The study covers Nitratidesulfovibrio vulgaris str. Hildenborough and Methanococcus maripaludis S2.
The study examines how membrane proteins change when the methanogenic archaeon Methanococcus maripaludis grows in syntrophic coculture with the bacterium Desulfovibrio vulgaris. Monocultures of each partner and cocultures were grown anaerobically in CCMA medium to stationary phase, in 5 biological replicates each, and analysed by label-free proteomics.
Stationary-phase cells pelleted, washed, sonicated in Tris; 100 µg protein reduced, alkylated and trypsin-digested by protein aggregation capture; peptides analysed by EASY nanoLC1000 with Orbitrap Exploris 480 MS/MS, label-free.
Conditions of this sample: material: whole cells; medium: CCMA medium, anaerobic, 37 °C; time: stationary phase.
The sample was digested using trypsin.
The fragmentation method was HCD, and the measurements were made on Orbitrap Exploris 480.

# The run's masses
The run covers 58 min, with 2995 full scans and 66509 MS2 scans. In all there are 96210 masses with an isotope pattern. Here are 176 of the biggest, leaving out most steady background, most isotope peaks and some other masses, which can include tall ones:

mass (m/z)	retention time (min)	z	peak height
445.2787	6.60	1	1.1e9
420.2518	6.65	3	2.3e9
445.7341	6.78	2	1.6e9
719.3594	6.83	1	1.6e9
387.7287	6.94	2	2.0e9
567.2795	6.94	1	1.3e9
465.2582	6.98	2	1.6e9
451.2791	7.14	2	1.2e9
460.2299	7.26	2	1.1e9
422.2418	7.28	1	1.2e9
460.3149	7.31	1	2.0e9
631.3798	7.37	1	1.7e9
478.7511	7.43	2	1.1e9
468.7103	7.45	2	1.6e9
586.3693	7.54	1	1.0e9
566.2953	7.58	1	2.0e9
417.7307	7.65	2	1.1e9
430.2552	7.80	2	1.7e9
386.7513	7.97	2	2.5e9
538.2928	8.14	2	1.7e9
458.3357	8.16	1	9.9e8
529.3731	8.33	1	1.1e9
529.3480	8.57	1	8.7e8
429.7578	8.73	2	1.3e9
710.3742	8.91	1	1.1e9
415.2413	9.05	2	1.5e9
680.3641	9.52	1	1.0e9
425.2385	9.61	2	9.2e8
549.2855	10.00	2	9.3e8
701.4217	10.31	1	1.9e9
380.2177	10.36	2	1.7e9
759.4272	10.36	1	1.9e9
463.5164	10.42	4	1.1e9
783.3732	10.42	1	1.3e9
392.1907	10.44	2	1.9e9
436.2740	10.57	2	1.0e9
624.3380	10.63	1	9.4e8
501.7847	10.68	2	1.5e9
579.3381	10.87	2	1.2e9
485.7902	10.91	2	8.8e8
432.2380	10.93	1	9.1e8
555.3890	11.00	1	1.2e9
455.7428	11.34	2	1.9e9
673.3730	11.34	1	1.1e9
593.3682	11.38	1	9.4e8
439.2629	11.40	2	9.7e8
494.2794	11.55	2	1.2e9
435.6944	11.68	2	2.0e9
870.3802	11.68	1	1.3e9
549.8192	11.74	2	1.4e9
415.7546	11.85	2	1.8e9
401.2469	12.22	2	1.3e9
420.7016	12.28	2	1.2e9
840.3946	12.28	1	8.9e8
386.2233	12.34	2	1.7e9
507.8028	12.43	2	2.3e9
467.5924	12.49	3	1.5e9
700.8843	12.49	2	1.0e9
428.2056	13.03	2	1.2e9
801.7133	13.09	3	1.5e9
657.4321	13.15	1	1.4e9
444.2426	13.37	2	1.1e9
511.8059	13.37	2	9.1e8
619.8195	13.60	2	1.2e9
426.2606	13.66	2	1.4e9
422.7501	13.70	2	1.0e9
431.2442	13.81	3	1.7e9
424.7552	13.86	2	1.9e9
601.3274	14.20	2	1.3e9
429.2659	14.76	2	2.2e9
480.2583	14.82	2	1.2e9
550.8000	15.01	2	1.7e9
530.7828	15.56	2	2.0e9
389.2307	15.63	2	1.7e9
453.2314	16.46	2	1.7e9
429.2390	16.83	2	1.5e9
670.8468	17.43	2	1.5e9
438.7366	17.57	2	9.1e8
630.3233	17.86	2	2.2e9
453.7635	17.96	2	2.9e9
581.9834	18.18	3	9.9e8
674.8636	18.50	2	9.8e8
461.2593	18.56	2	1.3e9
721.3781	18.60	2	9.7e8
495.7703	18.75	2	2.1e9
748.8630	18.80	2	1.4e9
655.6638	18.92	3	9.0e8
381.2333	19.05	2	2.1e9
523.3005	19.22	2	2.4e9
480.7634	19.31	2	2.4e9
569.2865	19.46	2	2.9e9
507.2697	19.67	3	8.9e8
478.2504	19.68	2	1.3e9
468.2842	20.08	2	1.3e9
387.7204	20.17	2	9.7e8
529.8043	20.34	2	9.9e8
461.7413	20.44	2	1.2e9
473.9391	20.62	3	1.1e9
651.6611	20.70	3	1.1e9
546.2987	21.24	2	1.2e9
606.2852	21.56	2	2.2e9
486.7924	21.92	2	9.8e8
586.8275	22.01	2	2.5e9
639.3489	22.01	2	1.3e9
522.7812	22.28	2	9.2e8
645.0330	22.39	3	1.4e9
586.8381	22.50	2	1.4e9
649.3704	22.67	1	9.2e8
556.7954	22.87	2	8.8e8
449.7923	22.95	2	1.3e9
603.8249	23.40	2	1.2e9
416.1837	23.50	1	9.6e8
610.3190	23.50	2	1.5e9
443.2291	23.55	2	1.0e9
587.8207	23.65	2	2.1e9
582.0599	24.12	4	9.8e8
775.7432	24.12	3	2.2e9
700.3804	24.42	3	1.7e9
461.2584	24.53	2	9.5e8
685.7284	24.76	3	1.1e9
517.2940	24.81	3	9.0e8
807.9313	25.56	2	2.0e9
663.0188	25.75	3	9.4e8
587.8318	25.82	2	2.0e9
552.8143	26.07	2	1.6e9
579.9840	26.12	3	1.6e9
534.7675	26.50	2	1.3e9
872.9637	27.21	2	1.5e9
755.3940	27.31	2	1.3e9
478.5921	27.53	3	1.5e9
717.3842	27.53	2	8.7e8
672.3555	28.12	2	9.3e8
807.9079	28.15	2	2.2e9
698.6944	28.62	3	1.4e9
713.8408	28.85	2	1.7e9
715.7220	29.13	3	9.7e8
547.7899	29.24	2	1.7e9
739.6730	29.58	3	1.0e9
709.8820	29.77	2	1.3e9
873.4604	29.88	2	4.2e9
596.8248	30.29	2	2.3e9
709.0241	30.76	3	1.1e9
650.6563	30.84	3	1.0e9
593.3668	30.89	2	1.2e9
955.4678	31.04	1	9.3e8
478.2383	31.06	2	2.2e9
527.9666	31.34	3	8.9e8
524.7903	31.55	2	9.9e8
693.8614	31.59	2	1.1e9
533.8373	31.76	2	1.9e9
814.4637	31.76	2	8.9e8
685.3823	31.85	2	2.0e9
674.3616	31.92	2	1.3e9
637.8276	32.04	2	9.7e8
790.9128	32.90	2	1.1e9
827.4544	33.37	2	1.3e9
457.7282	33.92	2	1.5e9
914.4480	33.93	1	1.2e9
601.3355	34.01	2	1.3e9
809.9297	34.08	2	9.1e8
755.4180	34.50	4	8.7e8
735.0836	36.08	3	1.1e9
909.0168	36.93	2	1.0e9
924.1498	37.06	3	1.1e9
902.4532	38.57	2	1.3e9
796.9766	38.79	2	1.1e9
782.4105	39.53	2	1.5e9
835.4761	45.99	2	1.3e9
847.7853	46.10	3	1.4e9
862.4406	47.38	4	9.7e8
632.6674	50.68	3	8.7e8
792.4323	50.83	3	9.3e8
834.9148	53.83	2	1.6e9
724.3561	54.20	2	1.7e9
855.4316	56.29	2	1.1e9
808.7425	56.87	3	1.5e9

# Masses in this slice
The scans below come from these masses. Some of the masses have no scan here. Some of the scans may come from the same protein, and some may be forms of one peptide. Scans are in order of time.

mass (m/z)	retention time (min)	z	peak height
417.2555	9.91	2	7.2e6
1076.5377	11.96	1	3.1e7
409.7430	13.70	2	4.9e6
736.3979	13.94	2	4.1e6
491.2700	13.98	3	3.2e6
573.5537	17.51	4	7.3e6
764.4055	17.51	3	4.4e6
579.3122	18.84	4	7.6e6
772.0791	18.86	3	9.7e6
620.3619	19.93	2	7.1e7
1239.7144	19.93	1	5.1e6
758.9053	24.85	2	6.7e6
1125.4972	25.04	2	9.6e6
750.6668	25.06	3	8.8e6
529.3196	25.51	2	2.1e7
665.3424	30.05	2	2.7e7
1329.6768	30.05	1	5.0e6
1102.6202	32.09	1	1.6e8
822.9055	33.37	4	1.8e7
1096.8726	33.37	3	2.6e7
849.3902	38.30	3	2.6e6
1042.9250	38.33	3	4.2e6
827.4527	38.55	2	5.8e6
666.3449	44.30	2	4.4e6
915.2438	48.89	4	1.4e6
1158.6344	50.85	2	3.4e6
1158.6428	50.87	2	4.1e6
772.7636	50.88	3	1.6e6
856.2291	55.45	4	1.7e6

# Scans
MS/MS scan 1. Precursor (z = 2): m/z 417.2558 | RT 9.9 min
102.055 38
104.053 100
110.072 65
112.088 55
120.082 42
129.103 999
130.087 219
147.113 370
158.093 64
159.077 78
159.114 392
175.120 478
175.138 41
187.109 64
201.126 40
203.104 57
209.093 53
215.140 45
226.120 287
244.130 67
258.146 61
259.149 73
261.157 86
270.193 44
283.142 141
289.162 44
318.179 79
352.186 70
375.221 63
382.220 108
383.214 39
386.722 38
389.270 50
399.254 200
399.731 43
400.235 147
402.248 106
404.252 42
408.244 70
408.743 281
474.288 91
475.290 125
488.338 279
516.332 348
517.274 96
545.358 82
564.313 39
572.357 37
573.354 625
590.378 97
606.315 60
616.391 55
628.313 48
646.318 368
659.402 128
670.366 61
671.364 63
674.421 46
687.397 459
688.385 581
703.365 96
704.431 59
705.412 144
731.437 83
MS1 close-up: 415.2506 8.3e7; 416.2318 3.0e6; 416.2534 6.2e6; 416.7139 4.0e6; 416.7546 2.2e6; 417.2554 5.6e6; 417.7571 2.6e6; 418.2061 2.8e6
Annotation: 147.11 is y1, 261.16 is y2, 318.18 is y3, 564.31 is y5, 270.19 is b2, 516.33 is b4, 573.35 is b5, 687.40 is b6, 129.10 is y1-H2O, 130.09 is y1-NH3, 244.13 is y2-NH3, 399.25 is b3-H2O, 400.24 is b3-NH3, 670.37 is b6-NH3, 389.27 is a3, 488.34 is a4, 545.36 is a5, 659.40 is a6, 408.74 is p-NH3^2, 112.09 is immonium R-NH3, 120.08 is immonium F
Rank 1: RIFVGNK - almost certain

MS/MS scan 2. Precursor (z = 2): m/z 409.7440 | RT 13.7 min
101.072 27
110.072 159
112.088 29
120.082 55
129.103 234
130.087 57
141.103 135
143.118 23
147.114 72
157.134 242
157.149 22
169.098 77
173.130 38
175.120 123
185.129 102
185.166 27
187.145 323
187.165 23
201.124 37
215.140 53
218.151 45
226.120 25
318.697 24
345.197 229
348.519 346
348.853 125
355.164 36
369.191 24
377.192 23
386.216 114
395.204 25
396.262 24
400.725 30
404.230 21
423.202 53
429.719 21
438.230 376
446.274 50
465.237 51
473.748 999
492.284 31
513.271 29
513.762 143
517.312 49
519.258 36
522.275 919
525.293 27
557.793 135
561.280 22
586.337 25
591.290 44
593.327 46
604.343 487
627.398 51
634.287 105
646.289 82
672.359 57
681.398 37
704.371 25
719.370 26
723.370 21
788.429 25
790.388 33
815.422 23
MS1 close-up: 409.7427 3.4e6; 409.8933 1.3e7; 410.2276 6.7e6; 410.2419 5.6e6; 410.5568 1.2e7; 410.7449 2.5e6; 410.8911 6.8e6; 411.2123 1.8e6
Annotation: 175.12 is y1, 446.27 is y4, 517.31 is y5, 604.34 is y6, 215.14 is b2, 586.34 is y6-H2O, 513.27 is b6-H2O, 187.15 is a2, 112.09 is immonium R-NH3
Rank 1: TLSASAIR - more likely than not

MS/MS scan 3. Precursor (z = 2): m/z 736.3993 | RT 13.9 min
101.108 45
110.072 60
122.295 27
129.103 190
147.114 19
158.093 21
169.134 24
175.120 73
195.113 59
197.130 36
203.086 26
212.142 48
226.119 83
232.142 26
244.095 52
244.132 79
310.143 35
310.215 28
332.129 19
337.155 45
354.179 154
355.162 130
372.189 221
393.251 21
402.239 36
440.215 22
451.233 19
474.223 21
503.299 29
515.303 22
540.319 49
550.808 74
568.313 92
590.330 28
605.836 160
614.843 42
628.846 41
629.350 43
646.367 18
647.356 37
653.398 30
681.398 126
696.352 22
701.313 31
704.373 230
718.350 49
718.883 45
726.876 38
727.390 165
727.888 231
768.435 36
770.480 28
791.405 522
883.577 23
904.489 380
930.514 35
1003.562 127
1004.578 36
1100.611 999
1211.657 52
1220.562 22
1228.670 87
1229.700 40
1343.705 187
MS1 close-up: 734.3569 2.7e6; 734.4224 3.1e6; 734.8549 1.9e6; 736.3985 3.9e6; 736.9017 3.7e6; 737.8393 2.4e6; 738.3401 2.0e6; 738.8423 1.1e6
Annotation: 175.12 is y1, 232.14 is y2, 503.30 is y5, 590.33 is y6, 647.36 is y7, 704.37 is y8, 791.41 is y9, 904.49 is y10, 1003.56 is y11, 1100.61 is y12, 550.81 is y12^2, 1228.67 is y13, 614.84 is y13^2, 1343.71 is y14, 244.13 is b2, 372.19 is b3, 568.31 is b5, 681.40 is b6, 768.44 is b7, 158.09 is y1-NH3, 629.35 is y7-H2O, 1211.66 is y13-NH3, 605.84 is y13-H2O^2, 226.12 is b2-H2O, 354.18 is b3-H2O, 355.16 is b3-NH3, 451.23 is b4-H2O, 101.11 is a1, 540.32 is a5, 653.40 is a6, 727.39 is p-H2O^2, 727.89 is p-NH3^2, 169.13 is int PV-CO, 197.13 is int PV, 244.10 is int DQ, 310.22 is int PVL, 440.22 is int DQPV
Rank 1: KDQPVLSGGSGTLGR - almost certain

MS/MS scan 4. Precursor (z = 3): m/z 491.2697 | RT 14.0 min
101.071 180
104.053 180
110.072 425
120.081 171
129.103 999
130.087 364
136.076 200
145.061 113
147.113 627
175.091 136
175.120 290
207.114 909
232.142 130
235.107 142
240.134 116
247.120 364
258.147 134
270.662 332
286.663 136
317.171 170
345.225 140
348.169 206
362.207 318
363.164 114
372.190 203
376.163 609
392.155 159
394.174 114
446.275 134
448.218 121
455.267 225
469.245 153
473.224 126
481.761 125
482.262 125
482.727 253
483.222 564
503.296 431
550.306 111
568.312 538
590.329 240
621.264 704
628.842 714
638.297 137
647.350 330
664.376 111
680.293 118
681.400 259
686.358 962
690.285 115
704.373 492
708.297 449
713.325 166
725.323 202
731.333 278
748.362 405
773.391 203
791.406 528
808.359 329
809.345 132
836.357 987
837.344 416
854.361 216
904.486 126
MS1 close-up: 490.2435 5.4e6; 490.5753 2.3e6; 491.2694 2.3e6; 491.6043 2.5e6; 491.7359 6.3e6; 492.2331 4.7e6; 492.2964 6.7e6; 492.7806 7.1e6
The same neutral mass as scan 3, at another charge and at about the same time. The peaks in common include scan 3's y1, y2, y5, y6, y7, y8, y9 and y10.
Annotation: 175.12 is y1, 232.14 is y2, 345.23 is y3, 446.28 is y4, 503.30 is y5, 590.33 is y6, 647.35 is y7, 704.37 is y8, 791.41 is y9, 904.49 is y10, 372.19 is b3, 469.25 is b4, 568.31 is b5, 681.40 is b6, 286.66 is y6-H2O^2, 686.36 is y8-H2O, 773.39 is y9-H2O, 550.31 is b5-H2O, 664.38 is b6-NH3, 240.13 is int LSG-H2O, 258.15 is int LSG, 101.07 is immonium Q
Rank 1: KDQPVLSGGSGTLGR - almost certain

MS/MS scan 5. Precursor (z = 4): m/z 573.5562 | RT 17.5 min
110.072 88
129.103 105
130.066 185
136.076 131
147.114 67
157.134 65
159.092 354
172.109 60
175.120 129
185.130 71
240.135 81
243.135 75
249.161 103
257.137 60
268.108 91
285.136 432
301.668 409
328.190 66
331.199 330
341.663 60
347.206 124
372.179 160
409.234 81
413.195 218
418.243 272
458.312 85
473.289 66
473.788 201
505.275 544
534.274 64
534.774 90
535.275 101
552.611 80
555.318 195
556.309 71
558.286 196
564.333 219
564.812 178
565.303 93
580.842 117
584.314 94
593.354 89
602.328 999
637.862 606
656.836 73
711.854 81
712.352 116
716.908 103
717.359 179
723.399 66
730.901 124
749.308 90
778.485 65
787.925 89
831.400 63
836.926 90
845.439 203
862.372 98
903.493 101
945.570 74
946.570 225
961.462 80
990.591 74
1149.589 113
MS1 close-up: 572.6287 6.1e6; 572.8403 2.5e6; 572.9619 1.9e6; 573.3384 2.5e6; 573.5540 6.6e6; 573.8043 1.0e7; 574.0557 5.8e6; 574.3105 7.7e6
Annotation: 175.12 is y1, 347.21 is y3, 418.24 is y4, 505.28 is y5, 602.33 is y6, 301.67 is y6^2, 717.36 is y7, 831.40 is y8, 285.14 is b2, 413.20 is b3, 580.84 is b10^2, 637.86 is b11^2, 730.90 is b12^2, 787.93 is b13^2, 845.44 is b14^2, 712.35 is y13-NH3^2, 836.93 is b14-NH3^2, 110.07 is immonium H, 159.09 is immonium W
Rank 1: FHQKPGRPVLNWNDPSATAR - almost certain

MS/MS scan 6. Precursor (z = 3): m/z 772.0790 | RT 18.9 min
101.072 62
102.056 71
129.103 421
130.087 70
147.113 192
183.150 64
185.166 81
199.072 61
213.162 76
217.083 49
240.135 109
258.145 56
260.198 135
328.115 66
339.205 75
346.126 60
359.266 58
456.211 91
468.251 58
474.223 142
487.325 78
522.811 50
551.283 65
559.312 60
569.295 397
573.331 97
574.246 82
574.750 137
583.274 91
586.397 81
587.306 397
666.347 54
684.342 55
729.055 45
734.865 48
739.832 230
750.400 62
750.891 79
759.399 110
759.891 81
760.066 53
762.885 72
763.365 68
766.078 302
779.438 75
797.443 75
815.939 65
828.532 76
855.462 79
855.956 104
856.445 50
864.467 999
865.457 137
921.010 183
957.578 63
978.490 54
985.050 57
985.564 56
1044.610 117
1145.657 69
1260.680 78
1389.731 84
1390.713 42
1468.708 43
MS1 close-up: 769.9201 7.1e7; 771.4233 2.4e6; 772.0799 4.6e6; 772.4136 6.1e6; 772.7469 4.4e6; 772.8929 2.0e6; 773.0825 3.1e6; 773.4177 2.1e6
Annotation: 147.11 is y1, 260.20 is y2, 359.27 is y3, 487.33 is y4, 586.40 is y5, 828.53 is y7, 957.58 is y8, 1044.61 is y9, 522.81 is y9^2, 1145.66 is y10, 573.33 is y10^2, 1260.68 is y11, 1389.73 is y12, 759.40 is y13^2, 815.94 is y14^2, 864.47 is y15^2, 921.01 is y16^2, 985.05 is y17^2, 217.08 is b2, 346.13 is b3, 474.22 is b4, 587.31 is b5, 797.44 is b7, 978.49 is b17^2, 129.10 is y1-H2O, 130.09 is y1-NH3, 750.40 is y13-H2O^2, 750.89 is y13-NH3^2, 855.46 is y15-H2O^2, 855.96 is y15-NH3^2, 199.07 is b2-H2O, 328.12 is b3-H2O, 456.21 is b4-H2O, 569.30 is b5-H2O, 666.35 is b6-H2O, 779.44 is b7-H2O, 102.06 is a1, 559.31 is a5, 766.08 is p-H2O^3, 185.17 is int VI-CO, 213.16 is int VI, 240.14 is int EK-H2O, 258.15 is int EK, 339.21 is int PIQ, 468.25 is int PIQE, 583.27 is int PIQED, 101.07 is immonium Q
Rank 1: ESEKIPIQEDTSENKVQVIK - almost certain

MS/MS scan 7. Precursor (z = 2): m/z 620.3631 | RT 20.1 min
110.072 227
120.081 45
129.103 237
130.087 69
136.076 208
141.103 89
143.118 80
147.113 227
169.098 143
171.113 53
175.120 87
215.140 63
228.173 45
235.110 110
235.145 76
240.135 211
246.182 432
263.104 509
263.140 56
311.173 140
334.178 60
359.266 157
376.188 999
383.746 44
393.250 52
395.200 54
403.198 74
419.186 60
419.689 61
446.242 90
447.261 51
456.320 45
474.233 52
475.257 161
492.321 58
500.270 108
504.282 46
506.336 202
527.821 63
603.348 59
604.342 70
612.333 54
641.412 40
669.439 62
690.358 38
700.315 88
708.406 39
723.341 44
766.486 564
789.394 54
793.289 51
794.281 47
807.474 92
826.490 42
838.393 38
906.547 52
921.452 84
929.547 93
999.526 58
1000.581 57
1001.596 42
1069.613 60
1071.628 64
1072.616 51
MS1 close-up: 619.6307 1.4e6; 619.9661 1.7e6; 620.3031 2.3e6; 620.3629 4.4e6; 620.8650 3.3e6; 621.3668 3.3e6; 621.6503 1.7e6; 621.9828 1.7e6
Annotation: 147.11 is y1, 766.49 is y7, 383.75 is y7^2, 929.55 is y8, 1000.58 is y9, 1071.63 is y10, 169.10 is b2, 240.14 is b3, 311.17 is b4, 474.23 is b5, 129.10 is y1-H2O, 130.09 is y1-NH3, 141.10 is a2, 446.24 is a5, 393.25 is int PPVV, 403.20 is int PAAY, 492.32 is int PPVVV, 136.08 is immonium Y
Rank 1: APAAYPPVVVQK - almost certain
Likely co-fragmented peptide: AVYVVDHPLVK [z=2] - 171.11 is b2, 246.18 is y2, 334.18 is b3, 359.27 is y3, 456.32 is y4, 708.41 is y6, 807.47 is y7, 906.55 is y8, 1069.61 is y9

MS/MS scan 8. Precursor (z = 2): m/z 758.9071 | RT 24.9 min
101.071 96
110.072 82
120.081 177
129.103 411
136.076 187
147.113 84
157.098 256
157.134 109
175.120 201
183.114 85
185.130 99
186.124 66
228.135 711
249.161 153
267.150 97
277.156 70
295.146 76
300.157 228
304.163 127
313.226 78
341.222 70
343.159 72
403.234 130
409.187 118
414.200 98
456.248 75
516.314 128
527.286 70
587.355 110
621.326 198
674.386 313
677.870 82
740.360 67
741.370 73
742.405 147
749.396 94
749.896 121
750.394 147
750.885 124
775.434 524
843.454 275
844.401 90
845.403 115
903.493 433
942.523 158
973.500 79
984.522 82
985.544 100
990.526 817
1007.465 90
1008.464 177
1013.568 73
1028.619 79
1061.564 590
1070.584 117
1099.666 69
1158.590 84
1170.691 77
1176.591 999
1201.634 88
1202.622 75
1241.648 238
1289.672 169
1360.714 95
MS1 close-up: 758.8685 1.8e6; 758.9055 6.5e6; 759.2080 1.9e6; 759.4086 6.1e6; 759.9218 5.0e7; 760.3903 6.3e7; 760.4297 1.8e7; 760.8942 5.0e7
Annotation: 175.12 is y1, 304.16 is y2, 403.23 is y3, 516.31 is y4, 587.36 is y5, 674.39 is y6, 775.43 is y7, 903.49 is y8, 990.53 is y9, 1061.56 is y10, 1176.59 is y11, 1289.67 is y12, 1360.71 is y13, 157.10 is b2, 228.14 is b3, 341.22 is b4, 456.25 is b5, 527.29 is b6, 973.50 is y9-NH3, 1158.59 is y11-H2O, 129.10 is a2, 313.23 is a4, 749.90 is p-H2O^2, 750.39 is p-NH3^2, 157.13 is int AL-CO, 185.13 is int AL, 300.16 is int ALD, 101.07 is immonium Q
Rank 1: GVALDASQTSALVER - almost certain

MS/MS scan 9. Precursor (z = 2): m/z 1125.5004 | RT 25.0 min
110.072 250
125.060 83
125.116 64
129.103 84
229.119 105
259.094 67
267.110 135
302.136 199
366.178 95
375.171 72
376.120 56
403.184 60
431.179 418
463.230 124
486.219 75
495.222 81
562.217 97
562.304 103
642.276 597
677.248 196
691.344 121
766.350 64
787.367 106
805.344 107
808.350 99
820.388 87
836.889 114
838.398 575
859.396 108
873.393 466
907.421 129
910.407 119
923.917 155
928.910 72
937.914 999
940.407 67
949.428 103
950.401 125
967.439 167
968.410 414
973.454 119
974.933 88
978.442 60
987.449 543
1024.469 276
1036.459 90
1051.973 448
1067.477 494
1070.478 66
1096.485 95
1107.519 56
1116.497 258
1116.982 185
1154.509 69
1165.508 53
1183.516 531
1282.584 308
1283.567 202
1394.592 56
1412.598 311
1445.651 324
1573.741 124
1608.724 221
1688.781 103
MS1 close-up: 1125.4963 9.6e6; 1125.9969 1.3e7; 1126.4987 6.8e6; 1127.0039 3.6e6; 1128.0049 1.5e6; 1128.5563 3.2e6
Annotation: 642.28 is y5, 838.40 is y7, 967.44 is y8, 1096.49 is y9, 1183.52 is y10, 1282.58 is y11, 1445.65 is y12, 1573.74 is y13, 1688.78 is y14, 910.41 is y15^2, 974.93 is y16^2, 1024.47 is y17^2, 302.14 is b3, 431.18 is b4, 562.22 is b5, 677.25 is b6, 805.34 is b7, 968.41 is b8, 1067.48 is b9, 1154.51 is b10, 1412.60 is b12, 1608.72 is b14, 873.39 is b15^2, 937.91 is b16^2, 987.45 is b17^2, 1051.97 is b18^2, 259.09 is y2-H2O, 820.39 is y7-H2O, 949.43 is y8-H2O, 1165.51 is y10-H2O, 950.40 is b8-H2O, 1394.59 is b12-H2O, 928.91 is b16-H2O^2, 978.44 is b17-H2O^2, 403.18 is a4, 940.41 is a8, 1116.50 is p-H2O^2, 1116.98 is p-NH3^2, 229.12 is int VE, 267.11 is int HE, 366.18 is int VHE, 375.17 is int MDK, 376.12 is int EMD, 463.23 is int EPVH, 495.22 is int HEVE, 562.30 is int PVHEV, 691.34 is int PVHEVE, 110.07 is immonium H
Rank 1: SDVEMDKYVSEEPVHEVEE - almost certain

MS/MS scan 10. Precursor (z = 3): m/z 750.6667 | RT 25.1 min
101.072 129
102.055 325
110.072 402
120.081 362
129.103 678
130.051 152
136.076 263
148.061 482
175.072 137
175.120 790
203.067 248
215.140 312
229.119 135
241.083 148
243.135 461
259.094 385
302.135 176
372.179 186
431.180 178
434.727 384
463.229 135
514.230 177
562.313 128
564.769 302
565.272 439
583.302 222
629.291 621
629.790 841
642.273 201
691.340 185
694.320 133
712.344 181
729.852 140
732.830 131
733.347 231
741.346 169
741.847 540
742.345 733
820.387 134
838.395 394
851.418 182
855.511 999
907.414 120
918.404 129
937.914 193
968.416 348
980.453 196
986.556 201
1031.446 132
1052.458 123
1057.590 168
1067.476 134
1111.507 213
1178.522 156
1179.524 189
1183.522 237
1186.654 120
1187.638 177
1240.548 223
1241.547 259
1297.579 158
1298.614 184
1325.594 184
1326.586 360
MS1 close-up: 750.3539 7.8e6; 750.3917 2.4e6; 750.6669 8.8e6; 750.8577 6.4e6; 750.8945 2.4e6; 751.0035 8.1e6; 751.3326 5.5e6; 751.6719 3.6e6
The same neutral mass as scan 9, at another charge and at about the same time. Recurring here: scan 9's b3, b4, b8, b9, b16^2, y5, y7 and y10.
Annotation: 148.06 is y1, 642.27 is y5, 741.35 is y6, 838.40 is y7, 1183.52 is y10, 203.07 is b2, 302.14 is b3, 431.18 is b4, 968.42 is b8, 1067.48 is b9, 937.91 is b16^2, 130.05 is y1-H2O, 259.09 is y2-H2O, 820.39 is y7-H2O, 175.07 is a2, 463.23 is int EPVH, 691.34 is int PVHEVE, 102.06 is immonium E, 110.07 is immonium H, 136.08 is immonium Y
Rank 1: SDVEMDKYVSEEPVHEVEE - almost certain
Likely co-fragmented peptide: NAQEAMPGGGVLTVR [z=2] - 175.12 is y1, 514.23 is b5, 855.51 is y9, 986.56 is y10, 1057.59 is y11

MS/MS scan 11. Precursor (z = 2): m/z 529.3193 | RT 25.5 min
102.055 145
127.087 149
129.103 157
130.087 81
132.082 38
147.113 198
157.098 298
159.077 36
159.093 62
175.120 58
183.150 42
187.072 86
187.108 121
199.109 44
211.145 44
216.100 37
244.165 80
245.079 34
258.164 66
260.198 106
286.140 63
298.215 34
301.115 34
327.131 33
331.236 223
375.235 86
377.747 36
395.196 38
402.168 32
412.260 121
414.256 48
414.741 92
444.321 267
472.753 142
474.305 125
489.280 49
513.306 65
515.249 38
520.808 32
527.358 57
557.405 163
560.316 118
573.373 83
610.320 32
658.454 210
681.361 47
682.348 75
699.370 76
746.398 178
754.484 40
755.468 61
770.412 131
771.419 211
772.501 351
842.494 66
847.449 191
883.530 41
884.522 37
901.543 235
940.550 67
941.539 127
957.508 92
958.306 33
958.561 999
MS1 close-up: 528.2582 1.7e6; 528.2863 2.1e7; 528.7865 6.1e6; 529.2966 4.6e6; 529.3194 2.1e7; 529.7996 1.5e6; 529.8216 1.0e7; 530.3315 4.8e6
Annotation: 147.11 is y1, 260.20 is y2, 331.24 is y3, 444.32 is y4, 557.41 is y5, 658.45 is y6, 772.50 is y7, 901.54 is y8, 958.56 is y9, 157.10 is b2, 286.14 is b3, 130.09 is y1-NH3, 754.48 is y7-H2O, 755.47 is y7-NH3, 377.75 is y7-H2O^2, 883.53 is y8-H2O, 884.52 is y8-NH3, 940.55 is y9-H2O, 941.54 is y9-NH3, 129.10 is a2, 520.81 is p-NH3^2, 159.08 is int GE-CO, 187.07 is int GE, 216.10 is int NT, 298.22 is int ILA, 301.12 is int GEN, 102.06 is immonium E
Rank 1: VGENTILAIK - almost certain

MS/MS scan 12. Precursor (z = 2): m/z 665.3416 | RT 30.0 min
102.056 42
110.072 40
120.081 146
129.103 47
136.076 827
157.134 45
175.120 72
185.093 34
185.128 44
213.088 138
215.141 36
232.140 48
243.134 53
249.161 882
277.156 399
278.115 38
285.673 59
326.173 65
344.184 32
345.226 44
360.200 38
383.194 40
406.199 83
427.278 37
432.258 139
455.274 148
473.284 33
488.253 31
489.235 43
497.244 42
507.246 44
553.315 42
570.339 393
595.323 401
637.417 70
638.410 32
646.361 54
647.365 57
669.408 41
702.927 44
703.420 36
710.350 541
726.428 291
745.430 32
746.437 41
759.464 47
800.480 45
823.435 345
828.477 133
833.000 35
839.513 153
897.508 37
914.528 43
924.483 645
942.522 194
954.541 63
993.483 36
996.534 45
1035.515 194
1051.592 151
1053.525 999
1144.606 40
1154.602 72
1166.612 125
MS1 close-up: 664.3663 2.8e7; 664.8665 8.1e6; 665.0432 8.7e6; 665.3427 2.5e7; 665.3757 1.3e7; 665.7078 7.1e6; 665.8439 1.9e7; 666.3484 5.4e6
Annotation: 175.12 is y1, 232.14 is y2, 345.23 is y3, 432.26 is y4, 595.32 is y5, 710.35 is y6, 823.44 is y7, 924.48 is y8, 1053.53 is y9, 1166.61 is y10, 277.16 is b2, 406.20 is b3, 507.25 is b4, 1035.52 is y9-H2O, 489.24 is b4-H2O, 249.16 is a2, 215.14 is int TL, 243.13 is int LE, 326.17 is int LET-H2O, 344.18 is int LET, 102.06 is immonium E, 136.08 is immonium Y
Rank 1: YLETLDYSLGR - almost certain
Likely co-fragmented peptide: RQGIPLYNPDIGVPLGQR [z=3] - 360.20 is y3, 455.27 is b4, 473.28 is y4, 570.34 is y5, 669.41 is y6, 726.43 is y7, 828.48 is b7, 839.51 is y8, 942.52 is b8, 954.54 is y9, 1051.59 is y10, 1154.60 is b10

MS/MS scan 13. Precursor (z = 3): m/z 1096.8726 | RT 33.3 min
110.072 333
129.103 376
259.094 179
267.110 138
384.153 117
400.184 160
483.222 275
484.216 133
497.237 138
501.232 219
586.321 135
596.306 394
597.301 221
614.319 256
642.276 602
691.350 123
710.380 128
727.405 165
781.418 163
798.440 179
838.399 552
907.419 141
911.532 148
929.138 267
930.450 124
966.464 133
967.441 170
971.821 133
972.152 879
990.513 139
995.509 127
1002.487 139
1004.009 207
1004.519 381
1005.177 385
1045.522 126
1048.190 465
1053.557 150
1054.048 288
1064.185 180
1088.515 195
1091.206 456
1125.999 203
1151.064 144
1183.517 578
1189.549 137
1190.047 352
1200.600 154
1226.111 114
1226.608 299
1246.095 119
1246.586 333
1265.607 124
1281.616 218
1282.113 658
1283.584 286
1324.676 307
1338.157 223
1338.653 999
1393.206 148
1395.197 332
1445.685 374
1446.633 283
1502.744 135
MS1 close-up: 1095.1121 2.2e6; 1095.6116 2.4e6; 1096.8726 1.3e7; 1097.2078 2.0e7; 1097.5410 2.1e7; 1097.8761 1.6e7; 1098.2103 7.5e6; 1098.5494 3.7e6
Relative to scan 9, the neutral mass is about 1038.61 Da heavier. The peaks in common include that scan's y5, y7, y8 and y10.
Annotation: 642.28 is y5, 838.40 is y7, 967.44 is y8, 484.22 is y8^2, 1183.52 is y10, 1189.55 is y20^2, 1246.10 is y21^2, 1281.62 is y22^2, 1338.16 is y23^2, 400.18 is b4, 501.23 is b5, 614.32 is b6, 727.41 is b7, 798.44 is b8, 911.53 is b9, 1004.01 is b18^2, 1053.56 is b19^2, 1226.11 is b22^2, 259.09 is y2-H2O, 483.22 is b5-H2O, 596.31 is b6-H2O, 597.30 is b6-NH3, 710.38 is b7-NH3, 781.42 is b8-NH3, 995.51 is b18-NH3^2, 129.10 is a2, 586.32 is a6, 1091.21 is p-NH3^3, 267.11 is int HE, 691.35 is int PVHEVE, 110.07 is immonium H, 1004.52 is b18^2+i, 1190.05 is y20^2+i, 1226.61 is b22^2+i, 1246.59 is y21^2+i
Rank 1: VGENTILAIKSDVEMDKYVSEEPVHEVEE - highly likely

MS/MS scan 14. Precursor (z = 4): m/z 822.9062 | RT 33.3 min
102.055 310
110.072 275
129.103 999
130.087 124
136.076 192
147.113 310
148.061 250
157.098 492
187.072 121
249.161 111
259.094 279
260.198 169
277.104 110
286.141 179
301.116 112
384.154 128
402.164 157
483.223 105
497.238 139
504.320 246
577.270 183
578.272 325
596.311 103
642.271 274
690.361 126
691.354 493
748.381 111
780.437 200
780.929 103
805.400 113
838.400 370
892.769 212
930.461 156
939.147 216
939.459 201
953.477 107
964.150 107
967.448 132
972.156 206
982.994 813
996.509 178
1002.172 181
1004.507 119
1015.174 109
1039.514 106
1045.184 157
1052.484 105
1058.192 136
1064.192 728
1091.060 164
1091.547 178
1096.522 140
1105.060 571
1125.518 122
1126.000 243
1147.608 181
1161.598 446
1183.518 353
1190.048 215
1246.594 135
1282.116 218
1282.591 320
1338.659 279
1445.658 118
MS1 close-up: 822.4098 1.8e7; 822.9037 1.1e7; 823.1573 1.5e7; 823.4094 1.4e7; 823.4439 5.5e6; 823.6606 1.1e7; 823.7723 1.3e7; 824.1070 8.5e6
Same neutral mass as scan 13, in a different charge state and at about the same time. The peaks in common include that scan's y5, y7, y8 and y10.
Annotation: 148.06 is y1, 277.10 is y2, 642.27 is y5, 838.40 is y7, 967.45 is y8, 1183.52 is y10, 1282.59 is y11, 1445.66 is y12, 157.10 is b2, 286.14 is b3, 1161.60 is b21^2, 259.09 is y2-H2O, 483.22 is b5-H2O, 596.31 is b6-H2O, 780.44 is b8-H2O, 129.10 is a2, 301.12 is int GEN, 402.16 is int GENT, 102.06 is immonium E, 110.07 is immonium H, 136.08 is immonium Y
Rank 1: VGENTILAIKSDVEMDKYVSEEPVHEVEE - highly likely

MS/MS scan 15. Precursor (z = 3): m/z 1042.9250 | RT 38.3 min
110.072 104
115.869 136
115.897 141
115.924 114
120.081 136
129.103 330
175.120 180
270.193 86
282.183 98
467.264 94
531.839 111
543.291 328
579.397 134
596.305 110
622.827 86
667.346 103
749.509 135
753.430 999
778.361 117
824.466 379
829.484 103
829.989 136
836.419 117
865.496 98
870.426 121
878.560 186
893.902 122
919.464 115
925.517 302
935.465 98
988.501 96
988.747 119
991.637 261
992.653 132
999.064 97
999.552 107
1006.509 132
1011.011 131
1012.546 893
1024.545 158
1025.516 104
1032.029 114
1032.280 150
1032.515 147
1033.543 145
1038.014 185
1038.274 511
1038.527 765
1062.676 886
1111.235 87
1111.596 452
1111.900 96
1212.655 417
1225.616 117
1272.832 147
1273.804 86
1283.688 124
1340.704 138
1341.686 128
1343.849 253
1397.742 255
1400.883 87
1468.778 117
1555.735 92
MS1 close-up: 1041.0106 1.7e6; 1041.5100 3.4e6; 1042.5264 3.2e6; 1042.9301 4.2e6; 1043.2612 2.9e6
Annotation: 175.12 is y1, 543.29 is y5, 753.43 is y7, 824.47 is y8, 925.52 is y9, 1012.55 is y10, 1111.60 is y11, 1212.66 is y12, 1283.69 is y13, 1340.70 is y14, 1397.74 is y15, 1468.78 is y16, 270.19 is b2, 579.40 is b5, 749.51 is b7, 878.56 is b8, 991.64 is b9, 1062.68 is b10, 531.84 is b10^2, 1343.85 is b13, 1400.88 is b14, 829.48 is b16^2, 999.06 is b21-H2O^2, 999.55 is b21-NH3^2, 282.18 is int IAP, 467.26 is int PLAGQ, 596.31 is int PLAGQE, 829.99 is b16^2+i
Rank 1: RLPLVGLEIAPLAGQEAGGATVSTAPLPEAAR via the M+1 peak - highly likely

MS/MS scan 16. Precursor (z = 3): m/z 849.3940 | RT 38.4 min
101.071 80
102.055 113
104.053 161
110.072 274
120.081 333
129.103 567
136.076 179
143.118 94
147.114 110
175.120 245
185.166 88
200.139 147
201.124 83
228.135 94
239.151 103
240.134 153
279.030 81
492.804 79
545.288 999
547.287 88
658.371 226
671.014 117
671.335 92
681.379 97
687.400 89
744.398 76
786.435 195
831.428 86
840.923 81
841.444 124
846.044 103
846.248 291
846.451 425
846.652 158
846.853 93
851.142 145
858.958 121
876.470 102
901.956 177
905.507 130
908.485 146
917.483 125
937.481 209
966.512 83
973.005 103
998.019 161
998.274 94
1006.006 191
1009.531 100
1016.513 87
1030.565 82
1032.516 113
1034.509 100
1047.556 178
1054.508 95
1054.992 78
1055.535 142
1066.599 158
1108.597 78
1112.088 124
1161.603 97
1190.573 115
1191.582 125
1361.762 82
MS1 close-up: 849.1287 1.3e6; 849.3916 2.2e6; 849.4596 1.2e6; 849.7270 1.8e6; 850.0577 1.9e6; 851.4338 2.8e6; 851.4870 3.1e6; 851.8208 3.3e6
Annotation: 175.12 is y1, 545.29 is y5, 658.37 is y6, 786.44 is y7, 917.48 is y8, 1032.52 is y9, 1190.57 is y11, 101.07 is immonium Q, 102.06 is immonium E, 104.05 is immonium M, 120.08 is immonium F, 1191.58 is y11+i
Rank 1: GKDMLDETFTSMGTDMQIPMAAR - highly likely

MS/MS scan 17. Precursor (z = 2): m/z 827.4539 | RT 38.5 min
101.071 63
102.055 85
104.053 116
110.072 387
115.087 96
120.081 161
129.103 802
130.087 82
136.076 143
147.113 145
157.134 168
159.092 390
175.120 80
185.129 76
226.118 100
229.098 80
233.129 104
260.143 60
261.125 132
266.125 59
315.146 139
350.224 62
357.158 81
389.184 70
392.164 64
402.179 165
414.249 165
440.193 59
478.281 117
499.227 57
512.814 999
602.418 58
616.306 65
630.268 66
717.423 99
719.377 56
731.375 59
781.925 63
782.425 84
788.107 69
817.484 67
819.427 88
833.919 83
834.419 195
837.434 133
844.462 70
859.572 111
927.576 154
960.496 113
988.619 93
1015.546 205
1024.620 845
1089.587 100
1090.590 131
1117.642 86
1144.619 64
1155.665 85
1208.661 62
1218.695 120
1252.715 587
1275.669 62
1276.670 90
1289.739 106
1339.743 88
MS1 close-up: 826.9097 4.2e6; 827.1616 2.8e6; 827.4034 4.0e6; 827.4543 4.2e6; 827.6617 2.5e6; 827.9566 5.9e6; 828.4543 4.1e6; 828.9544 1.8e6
Annotation: 175.12 is y1, 717.42 is y7, 927.58 is y9, 1024.62 is y10, 512.81 is y10^2, 1155.67 is y11, 1252.72 is y12, 1339.74 is y13, 315.15 is b3, 402.18 is b4, 499.23 is b5, 630.27 is b6, 101.07 is a2, 157.13 is int LA-CO, 185.13 is int LA, 104.05 is immonium M, 159.09 is immonium W
Rank 1: GAWSPMPPISGLAITR - highly likely
Likely co-fragmented peptide: VLHQPFDPQNEFSVPYMWGNTGLMVNRK [z=4] - 147.11 is y1, 478.28 is b4, 837.43 is b7, 1089.59 is y10, 1275.67 is y11

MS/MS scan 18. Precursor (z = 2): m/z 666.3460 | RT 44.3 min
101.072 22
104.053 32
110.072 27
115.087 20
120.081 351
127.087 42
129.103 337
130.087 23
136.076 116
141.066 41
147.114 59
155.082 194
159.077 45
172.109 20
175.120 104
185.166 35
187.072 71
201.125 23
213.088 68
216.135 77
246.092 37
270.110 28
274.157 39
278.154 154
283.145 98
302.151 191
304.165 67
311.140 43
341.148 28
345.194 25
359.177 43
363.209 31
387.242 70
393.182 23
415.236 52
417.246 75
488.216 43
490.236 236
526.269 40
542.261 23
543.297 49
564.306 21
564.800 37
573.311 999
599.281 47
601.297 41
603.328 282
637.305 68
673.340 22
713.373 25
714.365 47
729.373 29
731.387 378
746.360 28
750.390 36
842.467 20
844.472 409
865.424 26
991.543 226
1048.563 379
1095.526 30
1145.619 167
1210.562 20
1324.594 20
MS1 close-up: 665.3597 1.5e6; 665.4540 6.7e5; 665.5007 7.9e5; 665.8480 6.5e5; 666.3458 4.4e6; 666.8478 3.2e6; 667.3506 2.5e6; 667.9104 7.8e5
Annotation: 175.12 is y1, 304.17 is y2, 417.25 is y3, 603.33 is y4, 731.39 is y5, 844.47 is y6, 991.54 is y7, 1048.56 is y8, 1145.62 is y9, 573.31 is y9^2, 187.07 is b2, 341.15 is b4, 488.22 is b5, 601.30 is b6, 713.37 is y5-H2O, 714.37 is y5-NH3, 564.31 is y9-H2O^2, 564.80 is y9-NH3^2, 159.08 is a2, 127.09 is int PG-CO, 155.08 is int PG, 213.09 is int DP, 270.11 is int DPG, 302.15 is int PGF, 415.24 is int PGFL, 543.30 is int PGFLQ, 729.37 is int PGFLQW, 101.07 is immonium Q, 120.08 is immonium F
Rank 1: ADPGFLQWLER - almost certain

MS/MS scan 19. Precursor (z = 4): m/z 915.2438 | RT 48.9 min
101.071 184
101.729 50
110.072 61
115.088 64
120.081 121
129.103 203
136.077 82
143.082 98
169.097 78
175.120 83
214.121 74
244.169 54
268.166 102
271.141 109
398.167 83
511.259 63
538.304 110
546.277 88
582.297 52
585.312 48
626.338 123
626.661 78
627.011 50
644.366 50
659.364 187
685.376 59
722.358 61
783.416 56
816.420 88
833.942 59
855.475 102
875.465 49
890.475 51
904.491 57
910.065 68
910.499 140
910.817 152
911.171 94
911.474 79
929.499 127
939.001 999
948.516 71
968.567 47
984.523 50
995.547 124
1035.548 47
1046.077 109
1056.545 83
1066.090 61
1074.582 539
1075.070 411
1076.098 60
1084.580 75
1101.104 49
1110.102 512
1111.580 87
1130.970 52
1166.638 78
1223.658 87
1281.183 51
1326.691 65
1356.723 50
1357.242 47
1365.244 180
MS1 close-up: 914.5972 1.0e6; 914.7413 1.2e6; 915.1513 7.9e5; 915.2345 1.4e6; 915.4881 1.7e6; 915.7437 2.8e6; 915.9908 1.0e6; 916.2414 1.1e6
Annotation: 175.12 is y1, 783.42 is y12^2, 833.94 is y13^2, 890.48 is y14^2, 939.00 is y15^2, 626.34 is y15^3, 995.55 is y16^2, 1046.08 is y17^2, 1074.58 is y18^2, 1110.10 is y19^2, 1166.64 is y20^2, 1223.66 is y21^2, 1281.18 is y22^2, 1365.24 is y24^2, 910.50 is y24^3, 143.08 is b2, 271.14 is b3, 538.30 is b6, 685.38 is b7, 816.42 is b8, 929.50 is b9, 1101.10 is y19-H2O^2, 1356.72 is y24-NH3^2, 911.47 is b9-H2O, 115.09 is a2, 169.10 is int PA, 268.17 is int PGL, 511.26 is int PADNL, 546.28 is int PGLFM, 582.30 is int PADNLA, 659.36 is int PGLFML, 101.07 is immonium Q, 110.07 is immonium H, 120.08 is immonium F
Rank 1: AAQPGLFMLPADNLAGTLPLTWEHVALRPESWR - highly likely

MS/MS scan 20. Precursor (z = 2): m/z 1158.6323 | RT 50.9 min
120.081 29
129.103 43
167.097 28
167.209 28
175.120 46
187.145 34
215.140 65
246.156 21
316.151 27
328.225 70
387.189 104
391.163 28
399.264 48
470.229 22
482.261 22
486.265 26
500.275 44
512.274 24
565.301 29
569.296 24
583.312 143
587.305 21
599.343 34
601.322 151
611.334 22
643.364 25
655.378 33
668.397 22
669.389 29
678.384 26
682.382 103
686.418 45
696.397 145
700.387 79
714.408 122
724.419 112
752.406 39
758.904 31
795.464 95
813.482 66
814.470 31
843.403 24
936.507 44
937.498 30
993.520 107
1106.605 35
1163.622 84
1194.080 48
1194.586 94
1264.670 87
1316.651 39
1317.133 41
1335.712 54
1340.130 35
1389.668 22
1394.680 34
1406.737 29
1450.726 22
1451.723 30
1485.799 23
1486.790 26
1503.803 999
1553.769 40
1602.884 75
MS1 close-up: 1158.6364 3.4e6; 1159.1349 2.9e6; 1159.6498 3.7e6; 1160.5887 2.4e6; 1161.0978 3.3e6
Annotation: 175.12 is y1, 246.16 is y2, 724.42 is y6, 936.51 is y8, 993.52 is y9, 1106.61 is y10, 1163.62 is y11, 1264.67 is y12, 1335.71 is y13, 1406.74 is y14, 1503.80 is y15, 752.41 is y15^2, 1602.88 is y16, 215.14 is b2, 328.23 is b3, 399.26 is b4, 601.32 is b6, 714.41 is b7, 813.48 is b8, 1485.80 is y15-H2O, 1486.79 is y15-NH3, 583.31 is b6-H2O, 696.40 is b7-H2O, 795.46 is b8-H2O, 187.15 is a2, 316.15 is int SDL, 387.19 is int LASD, 120.08 is immonium F
Rank 1: TLLASDLVPAATGLGPDFFLAAR - highly likely

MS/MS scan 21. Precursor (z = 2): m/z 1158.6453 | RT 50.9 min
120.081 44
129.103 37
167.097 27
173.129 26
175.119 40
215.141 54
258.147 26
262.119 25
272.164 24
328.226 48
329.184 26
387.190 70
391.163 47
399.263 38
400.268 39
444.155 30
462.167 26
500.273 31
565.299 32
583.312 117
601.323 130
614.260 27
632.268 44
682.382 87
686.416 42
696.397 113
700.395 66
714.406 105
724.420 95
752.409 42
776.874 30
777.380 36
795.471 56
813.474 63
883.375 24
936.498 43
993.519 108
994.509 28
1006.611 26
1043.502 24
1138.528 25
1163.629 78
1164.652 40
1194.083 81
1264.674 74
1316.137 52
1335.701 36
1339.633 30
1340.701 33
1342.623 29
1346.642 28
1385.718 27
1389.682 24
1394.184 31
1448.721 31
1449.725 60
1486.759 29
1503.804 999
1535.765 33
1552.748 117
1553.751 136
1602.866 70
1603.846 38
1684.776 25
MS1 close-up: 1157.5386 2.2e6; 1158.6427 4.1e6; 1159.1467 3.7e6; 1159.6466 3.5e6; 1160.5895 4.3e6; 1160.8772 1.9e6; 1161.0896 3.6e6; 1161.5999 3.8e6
Same precursor as scan 20 and at about the same time. Shared peaks include that scan's y8, y9, y11, y12, y13, y15, y15^2 and y16.
Annotation: 175.12 is y1, 724.42 is y6, 936.50 is y8, 993.52 is y9, 1163.63 is y11, 1264.67 is y12, 1335.70 is y13, 1503.80 is y15, 752.41 is y15^2, 1602.87 is y16, 215.14 is b2, 328.23 is b3, 399.26 is b4, 601.32 is b6, 714.41 is b7, 813.47 is b8, 1486.76 is y15-NH3, 583.31 is b6-H2O, 696.40 is b7-H2O, 795.47 is b8-H2O, 686.42 is a7, 272.16 is int LAS, 329.18 is int TGLG, 387.19 is int LASD, 120.08 is immonium F
Rank 1: TLLASDLVPAATGLGPDFFLAAR - almost certain

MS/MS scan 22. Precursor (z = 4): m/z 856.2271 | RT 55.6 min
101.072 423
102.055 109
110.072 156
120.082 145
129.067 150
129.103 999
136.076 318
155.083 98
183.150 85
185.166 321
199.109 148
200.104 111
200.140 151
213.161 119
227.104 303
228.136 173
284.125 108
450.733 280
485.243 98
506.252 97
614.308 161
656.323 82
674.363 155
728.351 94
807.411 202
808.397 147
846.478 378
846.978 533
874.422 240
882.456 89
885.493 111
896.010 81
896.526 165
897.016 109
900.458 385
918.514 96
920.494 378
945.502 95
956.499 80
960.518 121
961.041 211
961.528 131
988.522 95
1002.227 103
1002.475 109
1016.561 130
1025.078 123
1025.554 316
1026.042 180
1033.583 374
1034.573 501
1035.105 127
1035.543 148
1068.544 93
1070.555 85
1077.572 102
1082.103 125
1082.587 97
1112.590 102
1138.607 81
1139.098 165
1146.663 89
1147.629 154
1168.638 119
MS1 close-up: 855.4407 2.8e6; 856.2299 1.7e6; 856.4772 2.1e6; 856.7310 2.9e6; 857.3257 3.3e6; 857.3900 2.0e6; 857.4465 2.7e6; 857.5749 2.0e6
Annotation: 1168.64 is y9, 846.48 is y14^2, 896.01 is y15^2, 960.52 is y16^2, 1138.61 is y19^2, 228.14 is b2, 807.41 is b7, 920.49 is b8, 1033.58 is b9, 1146.66 is b10, 1035.54 is b18^2, 129.10 is y1-H2O, 1016.56 is b9-NH3, 200.14 is a2, 102.06 is immonium E, 110.07 is immonium H, 120.08 is immonium F, 846.98 is y14^2+i, 1139.10 is y19^2+i
Rank 1: NIVEHDVILINLEEVPIEAIIKEFNDFKK - highly likely

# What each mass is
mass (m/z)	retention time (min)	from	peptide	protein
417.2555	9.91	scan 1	RIFVGNK	Conserved hypothetical Archael protein (Q6LX20)
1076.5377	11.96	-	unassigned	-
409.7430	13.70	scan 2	TLSASAIR (uncertain)	Uncharacterized protein (Q72CR4), if the peptide is right
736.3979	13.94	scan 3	KDQPVLSGGSGTLGR	Uncharacterized protein (Q72CR4)
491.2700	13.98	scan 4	KDQPVLSGGSGTLGR	Uncharacterized protein (Q72CR4)
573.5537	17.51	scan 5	FHQKPGRPVLNWNDPSATAR	Uncharacterized protein (Q72CR4)
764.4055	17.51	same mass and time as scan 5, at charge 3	FHQKPGRPVLNWNDPSATAR	Uncharacterized protein (Q72CR4)
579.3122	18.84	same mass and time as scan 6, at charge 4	ESEKIPIQEDTSENKVQVIK	Conserved hypothetical Archael protein (Q6LX20)
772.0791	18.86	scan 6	ESEKIPIQEDTSENKVQVIK	Conserved hypothetical Archael protein (Q6LX20)
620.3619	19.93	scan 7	APAAYPPVVVQK	Uncharacterized protein (Q72CR4)
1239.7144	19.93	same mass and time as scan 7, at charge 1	APAAYPPVVVQK	Uncharacterized protein (Q72CR4)
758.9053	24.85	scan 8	GVALDASQTSALVER	Uncharacterized protein (Q72CR4)
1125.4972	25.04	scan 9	SDVEMDKYVSEEPVHEVEE	Conserved hypothetical Archael protein (Q6LX20)
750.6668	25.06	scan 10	SDVEMDKYVSEEPVHEVEE	Conserved hypothetical Archael protein (Q6LX20)
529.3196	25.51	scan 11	VGENTILAIK	Conserved hypothetical Archael protein (Q6LX20)
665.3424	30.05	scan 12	YLETLDYSLGR	Conserved hypothetical Archael protein (Q6LX20)
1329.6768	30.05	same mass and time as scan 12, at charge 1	YLETLDYSLGR	Conserved hypothetical Archael protein (Q6LX20)
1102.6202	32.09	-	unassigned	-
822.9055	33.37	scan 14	VGENTILAIKSDVEMDKYVSEEPVHEVEE	Conserved hypothetical Archael protein (Q6LX20)
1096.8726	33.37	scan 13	VGENTILAIKSDVEMDKYVSEEPVHEVEE	Conserved hypothetical Archael protein (Q6LX20)
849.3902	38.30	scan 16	GKDMLDETFTSMGTDMQIPMAAR	Uncharacterized protein (Q72CR4)
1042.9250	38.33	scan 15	RLPLVGLEIAPLAGQEAGGATVSTAPLPEAAR via the M+1 peak	Uncharacterized protein (Q72CR4)
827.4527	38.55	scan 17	GAWSPMPPISGLAITR	Uncharacterized protein (Q72CR4)
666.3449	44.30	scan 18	ADPGFLQWLER	Uncharacterized protein (Q72CR4)
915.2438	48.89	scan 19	AAQPGLFMLPADNLAGTLPLTWEHVALRPESWR	Uncharacterized protein (Q72CR4)
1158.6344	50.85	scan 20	TLLASDLVPAATGLGPDFFLAAR	Uncharacterized protein (Q72CR4)
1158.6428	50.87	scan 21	TLLASDLVPAATGLGPDFFLAAR	Uncharacterized protein (Q72CR4)
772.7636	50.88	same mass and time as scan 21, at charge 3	TLLASDLVPAATGLGPDFFLAAR	Uncharacterized protein (Q72CR4)
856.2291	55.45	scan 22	NIVEHDVILINLEEVPIEAIIKEFNDFKK	Conserved hypothetical Archael protein (Q6LX20)

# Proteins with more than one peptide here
- Scans 1, 6, 9, 10, 11, 12, 13, 14 and 22: 7 peptides of Conserved hypothetical Archael protein (MMP1533, Q6LX20, Methanococcus maripaludis). These scans cover residues 7-13, 40-59 and 82-150 of its 150 residues.
- Scans 3, 4, 5, 7, 8, 15, 16, 17, 18, 19, 20 and 21: 10 peptides of Uncharacterized protein (DVU_1219, Q72CR4, Nitratidesulfovibrio vulgaris). These scans cover residues 49-74, 203-225, 256-270, 310-329, 344-375, 549-581, 588-603, 609-620 and 701-723 of its 731 residues. Scan 2 may belong here too.